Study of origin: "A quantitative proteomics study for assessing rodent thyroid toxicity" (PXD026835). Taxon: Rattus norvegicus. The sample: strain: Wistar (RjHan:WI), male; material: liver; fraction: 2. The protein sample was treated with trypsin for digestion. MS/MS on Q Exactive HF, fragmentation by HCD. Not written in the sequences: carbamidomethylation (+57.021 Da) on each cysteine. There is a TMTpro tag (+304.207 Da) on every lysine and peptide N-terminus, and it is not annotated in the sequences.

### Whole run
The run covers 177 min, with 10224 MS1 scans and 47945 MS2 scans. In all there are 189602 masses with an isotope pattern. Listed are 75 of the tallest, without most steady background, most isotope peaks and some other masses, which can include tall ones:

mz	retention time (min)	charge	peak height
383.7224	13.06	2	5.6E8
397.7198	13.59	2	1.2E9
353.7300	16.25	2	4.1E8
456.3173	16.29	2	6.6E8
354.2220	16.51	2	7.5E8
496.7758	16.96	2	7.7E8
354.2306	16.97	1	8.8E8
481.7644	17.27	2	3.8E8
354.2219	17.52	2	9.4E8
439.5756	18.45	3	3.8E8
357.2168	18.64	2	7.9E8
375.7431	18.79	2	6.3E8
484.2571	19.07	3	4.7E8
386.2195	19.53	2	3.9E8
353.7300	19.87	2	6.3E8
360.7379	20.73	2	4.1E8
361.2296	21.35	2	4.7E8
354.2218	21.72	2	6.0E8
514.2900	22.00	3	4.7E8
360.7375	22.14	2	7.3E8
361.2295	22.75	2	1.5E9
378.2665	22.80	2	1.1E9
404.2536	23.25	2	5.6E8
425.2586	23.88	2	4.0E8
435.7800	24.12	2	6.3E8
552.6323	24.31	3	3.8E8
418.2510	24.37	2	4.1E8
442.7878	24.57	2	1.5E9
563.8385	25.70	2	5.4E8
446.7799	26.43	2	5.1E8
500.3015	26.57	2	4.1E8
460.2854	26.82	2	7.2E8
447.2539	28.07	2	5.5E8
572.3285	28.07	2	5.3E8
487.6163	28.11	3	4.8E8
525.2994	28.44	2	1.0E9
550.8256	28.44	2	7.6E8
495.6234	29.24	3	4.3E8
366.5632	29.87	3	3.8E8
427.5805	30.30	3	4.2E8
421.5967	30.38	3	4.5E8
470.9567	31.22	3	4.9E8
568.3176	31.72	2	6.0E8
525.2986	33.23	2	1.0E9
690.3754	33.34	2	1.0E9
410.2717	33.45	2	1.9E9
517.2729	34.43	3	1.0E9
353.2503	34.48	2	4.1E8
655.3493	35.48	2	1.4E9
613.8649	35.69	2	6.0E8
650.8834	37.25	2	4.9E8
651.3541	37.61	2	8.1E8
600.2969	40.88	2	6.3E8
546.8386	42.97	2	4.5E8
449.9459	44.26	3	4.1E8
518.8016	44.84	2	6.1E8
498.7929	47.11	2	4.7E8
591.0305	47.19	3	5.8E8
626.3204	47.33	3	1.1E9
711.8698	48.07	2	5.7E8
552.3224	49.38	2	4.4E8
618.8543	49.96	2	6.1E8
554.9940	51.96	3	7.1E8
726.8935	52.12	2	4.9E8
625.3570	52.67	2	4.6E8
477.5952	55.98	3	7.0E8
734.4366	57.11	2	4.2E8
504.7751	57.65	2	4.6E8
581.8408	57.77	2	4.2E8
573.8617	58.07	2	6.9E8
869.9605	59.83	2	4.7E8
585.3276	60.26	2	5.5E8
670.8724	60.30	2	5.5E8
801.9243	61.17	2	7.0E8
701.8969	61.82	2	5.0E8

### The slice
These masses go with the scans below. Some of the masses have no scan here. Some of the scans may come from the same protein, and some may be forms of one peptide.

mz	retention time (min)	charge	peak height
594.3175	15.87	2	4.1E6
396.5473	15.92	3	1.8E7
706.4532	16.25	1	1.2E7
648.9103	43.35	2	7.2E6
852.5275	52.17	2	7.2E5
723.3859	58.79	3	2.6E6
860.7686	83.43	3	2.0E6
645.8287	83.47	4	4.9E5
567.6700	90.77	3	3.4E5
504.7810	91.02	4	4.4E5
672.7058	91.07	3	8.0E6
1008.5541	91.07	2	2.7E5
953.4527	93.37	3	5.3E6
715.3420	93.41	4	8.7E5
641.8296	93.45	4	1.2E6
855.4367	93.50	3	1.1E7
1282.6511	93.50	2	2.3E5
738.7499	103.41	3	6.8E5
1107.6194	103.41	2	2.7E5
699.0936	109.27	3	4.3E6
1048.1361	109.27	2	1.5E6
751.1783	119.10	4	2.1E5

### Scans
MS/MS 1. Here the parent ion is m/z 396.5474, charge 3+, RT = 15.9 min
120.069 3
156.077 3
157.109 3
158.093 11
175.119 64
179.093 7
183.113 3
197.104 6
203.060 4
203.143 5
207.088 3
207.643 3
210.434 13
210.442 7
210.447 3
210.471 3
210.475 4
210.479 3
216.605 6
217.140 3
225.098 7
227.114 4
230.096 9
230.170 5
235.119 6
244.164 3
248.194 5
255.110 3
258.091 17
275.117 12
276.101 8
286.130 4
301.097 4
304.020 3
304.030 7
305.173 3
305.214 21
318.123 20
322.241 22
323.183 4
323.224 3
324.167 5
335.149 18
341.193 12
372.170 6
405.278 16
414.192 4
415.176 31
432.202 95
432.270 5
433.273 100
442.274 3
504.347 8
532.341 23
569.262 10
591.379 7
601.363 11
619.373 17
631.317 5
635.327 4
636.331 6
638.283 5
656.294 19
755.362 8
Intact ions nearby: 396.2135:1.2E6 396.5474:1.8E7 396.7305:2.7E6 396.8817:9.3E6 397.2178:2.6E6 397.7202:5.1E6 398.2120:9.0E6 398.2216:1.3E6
Top candidate: QVSHPCR, confident, 99%
Annotated peaks:
157.109,y1-18
158.093,y1-17
175.119,y1
197.104,internal SH-28
207.088,internal SH-18
216.605,y3^2
225.098,internal SH
230.096,internal PC-28
235.119,internal HP
258.091,internal PC
305.214,cleaved tag
318.123,y2-17
324.167,internal VSH
335.149,y2
405.278,a1
414.192,y3-18
415.176,y3-17
432.202,y3
433.273,b1
504.347,a2
532.341,b2
569.262,y4
591.379,a3
601.363,b3-18
619.373,b3
638.283,y5-18
656.294,y5
755.362,y6

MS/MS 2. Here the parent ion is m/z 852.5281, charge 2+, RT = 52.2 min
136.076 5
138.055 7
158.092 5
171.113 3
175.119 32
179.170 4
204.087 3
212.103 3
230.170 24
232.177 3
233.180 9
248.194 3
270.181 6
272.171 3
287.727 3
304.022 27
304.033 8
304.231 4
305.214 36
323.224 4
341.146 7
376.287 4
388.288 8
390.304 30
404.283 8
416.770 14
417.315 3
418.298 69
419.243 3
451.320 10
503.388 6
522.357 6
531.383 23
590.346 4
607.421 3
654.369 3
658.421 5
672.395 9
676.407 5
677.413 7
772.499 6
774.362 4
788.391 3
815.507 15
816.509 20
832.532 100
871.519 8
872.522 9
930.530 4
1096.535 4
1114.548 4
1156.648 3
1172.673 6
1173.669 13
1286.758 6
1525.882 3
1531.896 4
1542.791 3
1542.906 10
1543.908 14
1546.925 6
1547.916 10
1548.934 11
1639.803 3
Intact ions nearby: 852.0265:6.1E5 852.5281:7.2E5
Top candidate: LLPQDPQKR at M+1, confident, 98%
Annotated peaks:
158.092,y1-17
175.119,y1
305.214,cleaved tag
341.146,internal PQD
390.304,a1
416.770,y4^2
418.298,b1
503.388,a2
531.383,b2
607.421,y2
658.421,internal PQK
815.507,y4-17
816.509,y4-17+i
832.532,y4
871.519,b5
872.522,b5+i
930.530,y5-17
1172.673,y7
1173.669,y7+i

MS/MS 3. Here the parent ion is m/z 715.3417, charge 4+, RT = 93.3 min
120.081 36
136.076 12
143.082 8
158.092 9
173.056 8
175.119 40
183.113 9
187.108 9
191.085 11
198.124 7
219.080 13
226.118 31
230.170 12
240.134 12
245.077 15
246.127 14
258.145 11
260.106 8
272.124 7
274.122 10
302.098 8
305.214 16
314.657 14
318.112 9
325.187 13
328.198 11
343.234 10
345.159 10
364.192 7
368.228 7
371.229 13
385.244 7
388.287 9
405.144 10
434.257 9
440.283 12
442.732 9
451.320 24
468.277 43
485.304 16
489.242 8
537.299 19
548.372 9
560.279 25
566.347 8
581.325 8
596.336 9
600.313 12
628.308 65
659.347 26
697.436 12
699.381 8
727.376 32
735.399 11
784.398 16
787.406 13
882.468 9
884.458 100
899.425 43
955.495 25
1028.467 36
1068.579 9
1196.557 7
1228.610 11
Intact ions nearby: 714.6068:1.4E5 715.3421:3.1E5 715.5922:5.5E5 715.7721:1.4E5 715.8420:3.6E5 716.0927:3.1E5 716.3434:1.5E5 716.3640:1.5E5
Top candidate: YCVGDEVSMADVCLAPQVANAER, confident, 99%
Annotated peaks:
136.076,imm. Y
158.092,y1-17
173.056,internal GD
175.119,y1
187.108,internal VS
191.085,internal SM-28
198.124,internal PQ-28
219.080,internal SM
226.118,internal PQ
245.077,internal DE
246.127,internal CL-28
260.106,internal CV
272.124,internal VGD
274.122,internal CL
302.098,internal GDE
305.214,cleaved tag
318.112,internal MAD
325.187,internal PQV
345.159,internal CLA
405.144,internal SMAD
440.283,a1
442.732,y8^2
468.277,b1
489.242,y4
560.279,y5
600.313,a2
628.308,b2
659.347,y6
699.381,a3
727.376,b3
784.398,b4
787.406,y7
884.458,y8
899.425,b5
955.495,y9
1028.467,b6
1068.579,y10
1196.557,b8-18
1228.610,y11

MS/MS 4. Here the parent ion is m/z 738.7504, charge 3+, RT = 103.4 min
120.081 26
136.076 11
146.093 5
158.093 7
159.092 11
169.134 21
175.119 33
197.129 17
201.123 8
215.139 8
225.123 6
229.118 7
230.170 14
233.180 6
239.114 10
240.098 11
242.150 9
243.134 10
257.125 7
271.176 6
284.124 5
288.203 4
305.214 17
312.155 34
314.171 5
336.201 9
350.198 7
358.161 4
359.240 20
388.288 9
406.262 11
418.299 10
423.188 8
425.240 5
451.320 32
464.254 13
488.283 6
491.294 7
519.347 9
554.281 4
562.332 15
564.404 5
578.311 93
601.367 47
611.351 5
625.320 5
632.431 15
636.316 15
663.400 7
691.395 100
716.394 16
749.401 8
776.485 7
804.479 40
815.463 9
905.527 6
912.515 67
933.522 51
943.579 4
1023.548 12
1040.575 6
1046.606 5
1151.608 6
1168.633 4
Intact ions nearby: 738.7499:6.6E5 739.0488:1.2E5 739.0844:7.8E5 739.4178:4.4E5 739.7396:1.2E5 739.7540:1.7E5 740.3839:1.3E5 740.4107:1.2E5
Top candidate: TGDLLEIQQPVDLEALR, confident, 99%
Annotated peaks:
158.093,y1-17
169.134,internal PV-28
175.119,y1
197.129,internal PV
201.123,internal DL-28
215.139,internal LE-28
225.123,internal LE-18
229.118,internal DL
242.150,internal IQ
243.134,internal LE
257.125,internal QQ
271.176,y2-17
288.203,y2
305.214,cleaved tag
312.155,internal PVD
314.171,internal LEA
358.161,internal DLE
359.240,y3
406.262,b1
425.240,internal PVDL
488.283,y4
554.281,internal PVDLE
578.311,b3
601.367,y5
625.320,internal PVDLEA
663.400,a4
691.395,b4
716.394,y6
776.485,a5
804.479,b5
815.463,y7
905.527,a6
912.515,y8
933.522,b6
1023.548,y9-17
1040.575,y9
1046.606,b7
1151.608,y10-17
1168.633,y10

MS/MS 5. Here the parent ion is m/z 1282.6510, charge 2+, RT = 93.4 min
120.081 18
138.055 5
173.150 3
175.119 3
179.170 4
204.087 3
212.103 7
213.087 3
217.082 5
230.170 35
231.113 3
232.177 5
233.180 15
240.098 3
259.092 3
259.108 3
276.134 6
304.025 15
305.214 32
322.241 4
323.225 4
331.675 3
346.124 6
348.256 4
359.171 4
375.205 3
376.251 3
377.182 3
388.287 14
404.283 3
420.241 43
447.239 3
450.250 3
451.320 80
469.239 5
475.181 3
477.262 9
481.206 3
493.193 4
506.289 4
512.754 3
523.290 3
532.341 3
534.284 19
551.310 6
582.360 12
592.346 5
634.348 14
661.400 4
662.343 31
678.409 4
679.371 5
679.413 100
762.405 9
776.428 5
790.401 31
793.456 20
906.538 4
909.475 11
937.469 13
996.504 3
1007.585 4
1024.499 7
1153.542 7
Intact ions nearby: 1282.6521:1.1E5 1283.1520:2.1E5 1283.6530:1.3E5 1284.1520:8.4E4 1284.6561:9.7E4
Top candidate: DGGQQFSEEFQTLNPMK, confident, 99%
Annotated peaks:
120.081,imm. F
212.103,internal NP
217.082,internal SE
259.092,internal EE
276.134,internal QF
305.214,cleaved tag
346.124,internal SEE
359.171,internal FQT-18
377.182,internal FQT
420.241,b1
451.320,y1
477.262,b2
493.193,internal FSEE
506.289,a3
534.284,b3
582.360,y2
634.348,a4
661.400,y3-18
662.343,b4
679.413,y3
762.405,a5
776.428,y4-17
790.401,b5
793.456,y4
906.538,y5
909.475,a6
937.469,b6
996.504,a7
1007.585,y6
1024.499,b7
1153.542,b8

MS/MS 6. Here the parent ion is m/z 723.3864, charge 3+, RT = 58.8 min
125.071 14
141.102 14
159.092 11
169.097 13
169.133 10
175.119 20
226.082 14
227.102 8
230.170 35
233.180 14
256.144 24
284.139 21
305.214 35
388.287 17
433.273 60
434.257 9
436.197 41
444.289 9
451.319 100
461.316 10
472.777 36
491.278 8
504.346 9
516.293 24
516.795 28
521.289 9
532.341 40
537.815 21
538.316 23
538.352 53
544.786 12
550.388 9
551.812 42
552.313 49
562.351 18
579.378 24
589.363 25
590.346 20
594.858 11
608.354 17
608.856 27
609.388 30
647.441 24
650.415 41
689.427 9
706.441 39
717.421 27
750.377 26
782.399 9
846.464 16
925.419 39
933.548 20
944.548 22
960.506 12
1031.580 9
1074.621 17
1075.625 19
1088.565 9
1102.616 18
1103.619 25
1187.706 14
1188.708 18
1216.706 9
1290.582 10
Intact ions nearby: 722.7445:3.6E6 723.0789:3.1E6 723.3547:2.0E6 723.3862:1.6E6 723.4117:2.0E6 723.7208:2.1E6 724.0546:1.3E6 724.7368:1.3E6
Top candidate: QVGQENQM[Oxidation]PWAQK, confident, 99%
Annotated peaks:
159.092,imm. W
305.214,cleaved tag
433.273,b1
451.319,y1
504.346,a2
532.341,b2
562.351,y2-17
579.378,y2
589.363,b3
650.415,y3
689.427,a4
717.421,b4
846.464,b5
933.548,y5
960.506,b6
1088.565,b7

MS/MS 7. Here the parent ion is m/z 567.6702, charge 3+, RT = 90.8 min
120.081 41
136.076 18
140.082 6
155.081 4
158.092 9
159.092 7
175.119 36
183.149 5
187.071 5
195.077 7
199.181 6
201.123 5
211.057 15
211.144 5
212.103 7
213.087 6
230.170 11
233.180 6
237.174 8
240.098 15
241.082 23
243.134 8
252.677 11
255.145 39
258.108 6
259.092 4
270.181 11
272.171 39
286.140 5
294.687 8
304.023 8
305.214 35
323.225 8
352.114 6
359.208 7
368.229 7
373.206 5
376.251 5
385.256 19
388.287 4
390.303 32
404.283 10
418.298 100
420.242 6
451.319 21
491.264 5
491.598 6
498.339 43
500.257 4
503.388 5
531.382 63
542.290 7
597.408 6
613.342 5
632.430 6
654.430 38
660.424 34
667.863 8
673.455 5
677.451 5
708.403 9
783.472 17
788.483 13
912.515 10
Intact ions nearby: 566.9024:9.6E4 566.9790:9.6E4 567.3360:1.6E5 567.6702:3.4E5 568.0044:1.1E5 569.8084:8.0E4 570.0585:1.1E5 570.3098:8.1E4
Top candidate: ILEQEEGVLLPR at M+1, confident, 99%
Annotated peaks:
158.092,y1-17
175.119,y1
183.149,internal LP-28
187.071,internal EG
211.144,internal LP
240.098,internal EQ-18
241.082,internal EE-18
243.134,internal LE
255.145,y2-17
258.108,internal EQ
259.092,internal EE
270.181,internal GVL
272.171,y2
286.140,internal EGV
305.214,cleaved tag
368.229,y3-17
385.256,y3
390.303,a1
418.298,b1
498.339,y4
503.388,a2
531.382,b2
597.408,y5
632.430,a3
654.430,y6
660.424,b3
783.472,y7
788.483,b4
912.515,y8

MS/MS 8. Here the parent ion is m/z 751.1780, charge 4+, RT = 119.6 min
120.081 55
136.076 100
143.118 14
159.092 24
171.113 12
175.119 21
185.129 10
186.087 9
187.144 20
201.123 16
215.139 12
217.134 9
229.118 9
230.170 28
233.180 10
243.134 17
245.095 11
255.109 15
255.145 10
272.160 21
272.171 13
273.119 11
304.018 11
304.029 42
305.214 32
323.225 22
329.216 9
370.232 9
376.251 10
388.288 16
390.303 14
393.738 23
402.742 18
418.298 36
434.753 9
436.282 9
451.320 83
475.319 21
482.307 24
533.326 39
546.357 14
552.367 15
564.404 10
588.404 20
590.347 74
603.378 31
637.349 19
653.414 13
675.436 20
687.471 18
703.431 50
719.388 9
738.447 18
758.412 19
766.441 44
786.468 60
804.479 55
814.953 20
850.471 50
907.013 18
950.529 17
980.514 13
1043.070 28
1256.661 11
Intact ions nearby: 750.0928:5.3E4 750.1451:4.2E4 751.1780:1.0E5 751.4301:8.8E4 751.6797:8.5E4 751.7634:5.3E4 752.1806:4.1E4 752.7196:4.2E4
Top candidate: IDGITIGQSLAILEYLEETRPIPR, confident, 99%
Annotated peaks:
136.076,imm. Y
143.118,internal GI-28
171.113,internal GI
175.119,y1
185.129,internal LA
186.087,internal GQ
187.144,internal IT-28
201.123,internal SL
215.139,internal IT
243.134,internal LE
255.109,internal GQS-18
255.145,y2-17
272.160,internal GIT
272.171,y2
273.119,internal GQS
305.214,cleaved tag
370.232,y6^2
390.303,a1
418.298,b1
434.753,y7^2
482.307,y4
533.326,b2
590.347,b3
637.349,y10^2
675.436,a4
703.431,b4
758.412,y12^2
786.468,b5-18
804.479,b5
814.953,y13^2
850.471,y14^2
907.013,y15^2
950.529,y16^2
980.514,y8-17
1043.070,y18^2
1256.661,y10-17

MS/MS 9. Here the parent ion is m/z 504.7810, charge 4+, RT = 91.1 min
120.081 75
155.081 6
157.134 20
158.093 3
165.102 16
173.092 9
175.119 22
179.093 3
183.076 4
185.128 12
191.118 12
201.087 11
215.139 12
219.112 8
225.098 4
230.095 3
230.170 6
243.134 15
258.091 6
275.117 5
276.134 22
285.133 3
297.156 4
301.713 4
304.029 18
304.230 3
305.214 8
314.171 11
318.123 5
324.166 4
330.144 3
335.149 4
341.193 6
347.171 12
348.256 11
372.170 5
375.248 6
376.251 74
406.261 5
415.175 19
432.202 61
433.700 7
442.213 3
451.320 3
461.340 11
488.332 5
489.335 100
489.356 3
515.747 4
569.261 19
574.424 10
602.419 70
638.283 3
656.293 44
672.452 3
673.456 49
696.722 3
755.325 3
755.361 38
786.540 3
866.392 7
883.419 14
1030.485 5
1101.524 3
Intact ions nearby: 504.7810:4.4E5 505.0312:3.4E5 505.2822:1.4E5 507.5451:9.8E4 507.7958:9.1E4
Against scan 1, the neutral mass is about 828.47 Da heavier. Recurring here: scan 1's y1, y2, y3, y4, y5 and y6.
Top candidate: ALLALEAFQVSHPCR, confident, 99%
Annotated peaks:
120.081,imm. F
157.134,internal LA-28
158.093,y1-17
173.092,internal EA-28
175.119,y1
183.076,internal EA-18
185.128,internal LA
191.118,internal AF-28
201.087,internal EA
215.139,internal LE-28
219.112,internal AF
225.098,internal SH
230.095,internal PC-28
243.134,internal LE
258.091,internal PC
276.134,internal FQ
285.133,y4^2
305.214,cleaved tag
314.171,internal ALE
318.123,y2-17
324.166,internal VSH
335.149,y2
347.171,internal AFQ
348.256,a1
376.251,b1
415.175,y3-17
432.202,y3
433.700,y7-17^2
442.213,y7^2
461.340,a2
489.335,b2
515.747,y8^2
569.261,y4
574.424,a3
602.419,b3
638.283,y5-18
656.293,y5
673.456,b4
755.361,y6
786.540,b5
866.392,y7-17
883.419,y7
1030.485,y8
1101.524,y9

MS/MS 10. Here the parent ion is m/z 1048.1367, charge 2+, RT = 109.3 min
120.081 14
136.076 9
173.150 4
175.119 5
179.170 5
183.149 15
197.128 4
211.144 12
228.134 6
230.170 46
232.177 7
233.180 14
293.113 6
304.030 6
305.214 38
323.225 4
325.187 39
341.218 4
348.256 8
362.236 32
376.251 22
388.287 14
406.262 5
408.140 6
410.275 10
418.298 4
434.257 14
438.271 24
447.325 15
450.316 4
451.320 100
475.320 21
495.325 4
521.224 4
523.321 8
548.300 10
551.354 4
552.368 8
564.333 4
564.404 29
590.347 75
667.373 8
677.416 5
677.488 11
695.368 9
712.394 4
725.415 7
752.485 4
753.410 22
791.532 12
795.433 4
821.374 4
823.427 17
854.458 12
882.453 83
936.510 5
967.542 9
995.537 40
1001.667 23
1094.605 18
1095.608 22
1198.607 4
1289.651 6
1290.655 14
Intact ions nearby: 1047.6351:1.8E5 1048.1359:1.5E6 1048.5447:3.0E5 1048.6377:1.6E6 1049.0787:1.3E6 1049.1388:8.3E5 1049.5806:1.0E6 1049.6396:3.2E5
Top candidate: GIDYEIVPINLIK, confident, 99%
Annotated peaks:
136.076,imm. Y
183.149,internal PI-28
197.128,internal VP
211.144,internal PI
228.134,internal IN
293.113,internal YE
305.214,cleaved tag
325.187,internal PIN
341.218,internal INL
362.236,b1
408.140,internal DYE
438.271,internal PINL
447.325,a2
451.320,y1
475.320,b2
521.224,internal IDYE
551.354,internal PINLI
564.404,y2
590.347,b3
677.488,y3
725.415,a4
753.410,b4
791.532,y4
854.458,a5
882.453,b5
967.542,a6
995.537,b6
1001.667,y6
1094.605,b7
1095.608,b7+i
Likely interfering peptide: ENFQIFDFSLTK, 2+, precursor 1049.08. Ions: b2 548.300, y2 552.368, b3 695.368, y4 752.485, b4 823.427, b5 936.510, b7 1198.607

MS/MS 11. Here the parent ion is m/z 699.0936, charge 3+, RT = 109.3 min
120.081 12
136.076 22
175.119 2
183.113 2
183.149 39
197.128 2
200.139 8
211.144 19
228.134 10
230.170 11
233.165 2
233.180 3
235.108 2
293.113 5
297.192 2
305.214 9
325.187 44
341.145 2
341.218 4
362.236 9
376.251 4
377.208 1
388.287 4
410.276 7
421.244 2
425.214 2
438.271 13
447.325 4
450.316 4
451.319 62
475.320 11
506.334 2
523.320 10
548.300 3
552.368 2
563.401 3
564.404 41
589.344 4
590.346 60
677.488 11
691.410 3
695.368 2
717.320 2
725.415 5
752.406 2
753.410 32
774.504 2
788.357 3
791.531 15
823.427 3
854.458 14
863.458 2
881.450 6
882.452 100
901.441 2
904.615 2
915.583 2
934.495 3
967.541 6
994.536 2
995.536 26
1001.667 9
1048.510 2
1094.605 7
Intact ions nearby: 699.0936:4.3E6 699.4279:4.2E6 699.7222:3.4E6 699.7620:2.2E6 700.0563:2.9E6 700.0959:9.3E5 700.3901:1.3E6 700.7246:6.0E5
The same neutral mass as scan 10, in a different charge state and at about the same time. Recurring here: scan 10's b5, b6, b7, y1, y2, y3, y4 and y6.
Top candidate: GIDYEIVPINLIK, confident, 99%
Annotated peaks:
136.076,imm. Y
183.149,internal PI-28
197.128,internal VP
200.139,internal IN-28
211.144,internal PI
228.134,internal IN
293.113,internal YE
305.214,cleaved tag
325.187,internal PIN
341.218,internal INL
362.236,b1
438.271,internal PINL
447.325,a2
451.319,y1
475.320,b2
564.404,y2
590.346,b3
677.488,y3
725.415,a4
753.410,b4
774.504,y4-17
791.531,y4
854.458,a5
882.452,b5
904.615,y5
967.541,a6
995.536,b6
1001.667,y6
1094.605,b7

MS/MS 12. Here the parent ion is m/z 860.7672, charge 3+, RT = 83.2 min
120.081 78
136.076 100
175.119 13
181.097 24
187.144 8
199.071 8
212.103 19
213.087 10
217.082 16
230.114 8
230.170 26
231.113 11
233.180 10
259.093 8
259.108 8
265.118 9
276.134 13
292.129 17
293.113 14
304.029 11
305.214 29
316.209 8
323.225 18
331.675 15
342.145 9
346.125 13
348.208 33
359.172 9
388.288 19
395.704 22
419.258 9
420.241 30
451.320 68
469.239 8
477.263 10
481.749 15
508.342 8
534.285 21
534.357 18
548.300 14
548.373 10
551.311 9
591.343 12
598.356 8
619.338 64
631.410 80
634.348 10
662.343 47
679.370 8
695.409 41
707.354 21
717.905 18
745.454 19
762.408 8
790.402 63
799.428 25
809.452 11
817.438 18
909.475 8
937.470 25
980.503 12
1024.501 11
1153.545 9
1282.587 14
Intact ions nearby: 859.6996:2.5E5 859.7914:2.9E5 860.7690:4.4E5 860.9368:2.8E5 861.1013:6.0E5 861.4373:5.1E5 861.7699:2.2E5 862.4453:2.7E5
Relative to scan 5, this peptide measures about 15.99 Da heavier. Shared peaks include scan 5's b2, b3, b4, b5, b6, b7, b8 and y1. Moved by the same mass: that scan's y2 to 598.356, y3 to 695.409, y4 to 809.452.
Top candidate: DGGQQFSEEFQTLNPM[Oxidation]K, confident, 99%
Annotated peaks:
120.081,imm. F
305.214,cleaved tag
316.209,y3-64^2
346.125,internal SEE
348.208,y3^2
420.241,b1
451.320,y1
477.263,b2
534.285,b3
534.357,y2-64
598.356,y2
631.410,y3-64
634.348,a4
662.343,b4
695.409,y3
745.454,y4-64
762.408,a5
790.402,b5
809.452,y4
909.475,a6
937.470,b6
1024.501,b7
1153.545,b8
1282.587,b9

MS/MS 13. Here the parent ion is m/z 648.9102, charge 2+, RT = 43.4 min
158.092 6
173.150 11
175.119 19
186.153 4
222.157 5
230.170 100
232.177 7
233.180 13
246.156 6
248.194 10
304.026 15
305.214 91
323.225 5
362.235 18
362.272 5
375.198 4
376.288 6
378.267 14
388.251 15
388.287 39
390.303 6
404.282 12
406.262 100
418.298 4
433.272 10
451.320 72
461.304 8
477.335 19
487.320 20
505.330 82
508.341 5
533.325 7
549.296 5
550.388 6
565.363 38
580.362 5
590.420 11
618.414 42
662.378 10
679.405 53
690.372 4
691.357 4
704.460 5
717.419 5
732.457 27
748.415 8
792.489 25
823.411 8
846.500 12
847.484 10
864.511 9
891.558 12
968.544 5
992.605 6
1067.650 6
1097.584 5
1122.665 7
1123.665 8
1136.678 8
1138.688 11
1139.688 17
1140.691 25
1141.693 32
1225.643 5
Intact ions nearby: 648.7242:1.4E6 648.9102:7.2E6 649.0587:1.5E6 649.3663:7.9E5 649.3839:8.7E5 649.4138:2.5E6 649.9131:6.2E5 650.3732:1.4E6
Top candidate: TVLNGGK, likely, 70%
Annotated peaks:
305.214,cleaved tag
378.267,a1
406.262,b1
451.320,y1
477.335,a2
487.320,b2-18
505.330,b2
508.341,y2
565.363,y3
590.420,a3
618.414,b3
662.378,y4-17
679.405,y4
704.460,a4
732.457,b4
792.489,y5
846.500,b6
891.558,y6

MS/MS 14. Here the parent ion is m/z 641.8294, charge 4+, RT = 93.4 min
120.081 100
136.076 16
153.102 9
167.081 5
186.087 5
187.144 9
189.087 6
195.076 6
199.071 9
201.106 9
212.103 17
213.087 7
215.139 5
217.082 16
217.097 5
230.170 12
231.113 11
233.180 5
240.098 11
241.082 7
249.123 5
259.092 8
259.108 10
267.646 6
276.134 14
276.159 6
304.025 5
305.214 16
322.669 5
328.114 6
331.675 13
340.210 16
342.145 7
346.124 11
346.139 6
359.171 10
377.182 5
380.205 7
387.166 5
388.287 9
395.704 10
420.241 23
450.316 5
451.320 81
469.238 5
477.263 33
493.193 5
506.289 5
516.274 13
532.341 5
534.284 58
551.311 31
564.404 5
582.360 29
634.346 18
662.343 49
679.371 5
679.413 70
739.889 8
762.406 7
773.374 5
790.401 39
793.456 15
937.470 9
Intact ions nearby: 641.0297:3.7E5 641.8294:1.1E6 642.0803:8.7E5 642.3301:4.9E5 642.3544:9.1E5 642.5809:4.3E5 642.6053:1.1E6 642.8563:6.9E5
The same neutral mass as scan 5, at another charge and at about the same time. The peaks in common include that scan's b3, b4, b5, b6, y1, y2, y3 and y4.
Top candidate: DGGQQFSEEFQTLNPMK, confident, 99%
Annotated peaks:
120.081,imm. F
186.087,internal GQ
187.144,internal TL-28
189.087,internal SE-28
199.071,internal SE-18
212.103,internal NP
215.139,internal TL
217.082,internal SE
241.082,internal EE-18
259.092,internal EE
276.134,internal QF
305.214,cleaved tag
328.114,internal SEE-18
340.210,y3^2
346.124,internal SEE
359.171,internal FQT-18
377.182,internal FQT
420.241,b1
451.320,y1
477.263,b2
493.193,internal FSEE
506.289,a3
516.274,b3-18
534.284,b3
582.360,y2
634.346,a4
662.343,b4
679.413,y3
762.406,a5
773.374,b5-17
790.401,b5
793.456,y4
937.470,b6

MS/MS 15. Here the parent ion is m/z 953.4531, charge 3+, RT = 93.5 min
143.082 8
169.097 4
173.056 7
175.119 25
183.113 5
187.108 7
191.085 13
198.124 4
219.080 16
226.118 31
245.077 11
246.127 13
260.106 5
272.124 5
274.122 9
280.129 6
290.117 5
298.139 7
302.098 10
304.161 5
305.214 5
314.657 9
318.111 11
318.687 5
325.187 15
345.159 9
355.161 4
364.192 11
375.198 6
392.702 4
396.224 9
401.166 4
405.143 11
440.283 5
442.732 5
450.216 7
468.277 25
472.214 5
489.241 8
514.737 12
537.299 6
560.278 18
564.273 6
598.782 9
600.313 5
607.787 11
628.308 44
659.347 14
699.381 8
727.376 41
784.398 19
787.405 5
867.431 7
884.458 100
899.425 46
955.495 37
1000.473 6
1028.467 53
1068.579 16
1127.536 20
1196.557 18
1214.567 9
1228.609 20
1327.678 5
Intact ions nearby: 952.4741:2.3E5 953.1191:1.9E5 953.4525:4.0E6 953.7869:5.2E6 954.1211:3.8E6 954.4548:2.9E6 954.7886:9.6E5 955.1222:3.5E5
The same neutral mass as scan 3, at another charge and at about the same time. Shared peaks include scan 3's y5, y6, y7, y8, y8^2, y9, y10 and y11.
Top candidate: YCVGDEVSMADVCLAPQVANAER, confident, 99%
Annotated peaks:
169.097,internal AP
173.056,internal GD
175.119,y1
187.108,internal VS
191.085,internal SM-28
198.124,internal PQ-28
219.080,internal SM
226.118,internal PQ
245.077,internal DE
246.127,internal CL-28
260.106,internal CV
272.124,internal VGD
274.122,internal CL
290.117,internal SMA
302.098,internal GDE
304.161,y2
305.214,cleaved tag
318.111,internal MAD
325.187,internal PQV
345.159,internal CLA
375.198,y3
396.224,internal APQV
401.166,internal VGDE
405.143,internal SMAD
440.283,a1
442.732,y8^2
468.277,b1
472.214,y4-17
489.241,y4
560.278,y5
600.313,a2
628.308,b2
659.347,y6
699.381,a3
727.376,b3
784.398,b4
787.405,y7
867.431,y8-17
884.458,y8
899.425,b5
955.495,y9
1000.473,a6
1028.467,b6
1068.579,y10
1127.536,b7
1196.557,b8-18
1214.567,b8
1228.609,y11
1327.678,y12

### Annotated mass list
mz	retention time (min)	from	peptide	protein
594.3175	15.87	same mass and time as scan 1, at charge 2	QVSHPCR	Gstz1
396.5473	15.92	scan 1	QVSHPCR	Gstz1
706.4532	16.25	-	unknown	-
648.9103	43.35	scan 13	TVLNGGK (uncertain)	-
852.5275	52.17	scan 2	LLPQDPQKR at M+1	Gstz1
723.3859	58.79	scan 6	QVGQENQM[Oxidation]PWAQK	Gstz1
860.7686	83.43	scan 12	DGGQQFSEEFQTLNPM[Oxidation]K	Gstz1
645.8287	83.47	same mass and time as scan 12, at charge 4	DGGQQFSEEFQTLNPM[Oxidation]K	Gstz1
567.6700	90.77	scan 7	ILEQEEGVLLPR at M+1	Oplah
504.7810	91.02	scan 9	ALLALEAFQVSHPCR	Gstz1
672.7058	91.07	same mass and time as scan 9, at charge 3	ALLALEAFQVSHPCR	Gstz1
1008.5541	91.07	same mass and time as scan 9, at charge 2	ALLALEAFQVSHPCR	Gstz1
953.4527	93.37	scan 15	YCVGDEVSMADVCLAPQVANAER	Gstz1
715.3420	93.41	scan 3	YCVGDEVSMADVCLAPQVANAER	Gstz1
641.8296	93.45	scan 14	DGGQQFSEEFQTLNPMK	Gstz1
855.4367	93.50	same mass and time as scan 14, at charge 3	DGGQQFSEEFQTLNPMK	Gstz1
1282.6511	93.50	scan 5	DGGQQFSEEFQTLNPMK	Gstz1
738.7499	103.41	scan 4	TGDLLEIQQPVDLEALR	Oplah
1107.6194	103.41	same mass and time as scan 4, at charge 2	TGDLLEIQQPVDLEALR	Oplah
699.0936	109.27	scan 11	GIDYEIVPINLIK	Gstz1
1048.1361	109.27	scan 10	GIDYEIVPINLIK	Gstz1
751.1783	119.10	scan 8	IDGITIGQSLAILEYLEETRPIPR	Gstz1

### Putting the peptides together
- Scans 1, 2, 3, 5, 6, 8, 9, 10, 11, 12, 14 and 15: 8 peptides of Maleylacetoacetate isomerase (Gstz1, P57113). These scans cover residues 28-57, 64-96, 121-133, 153-175 and 192-206 of its 216 residues.
- Scans 4 and 7: 2 peptides of 5-oxoprolinase (Oplah, P97608). These scans cover residues 54-65 and 157-173 of its 1288 residues.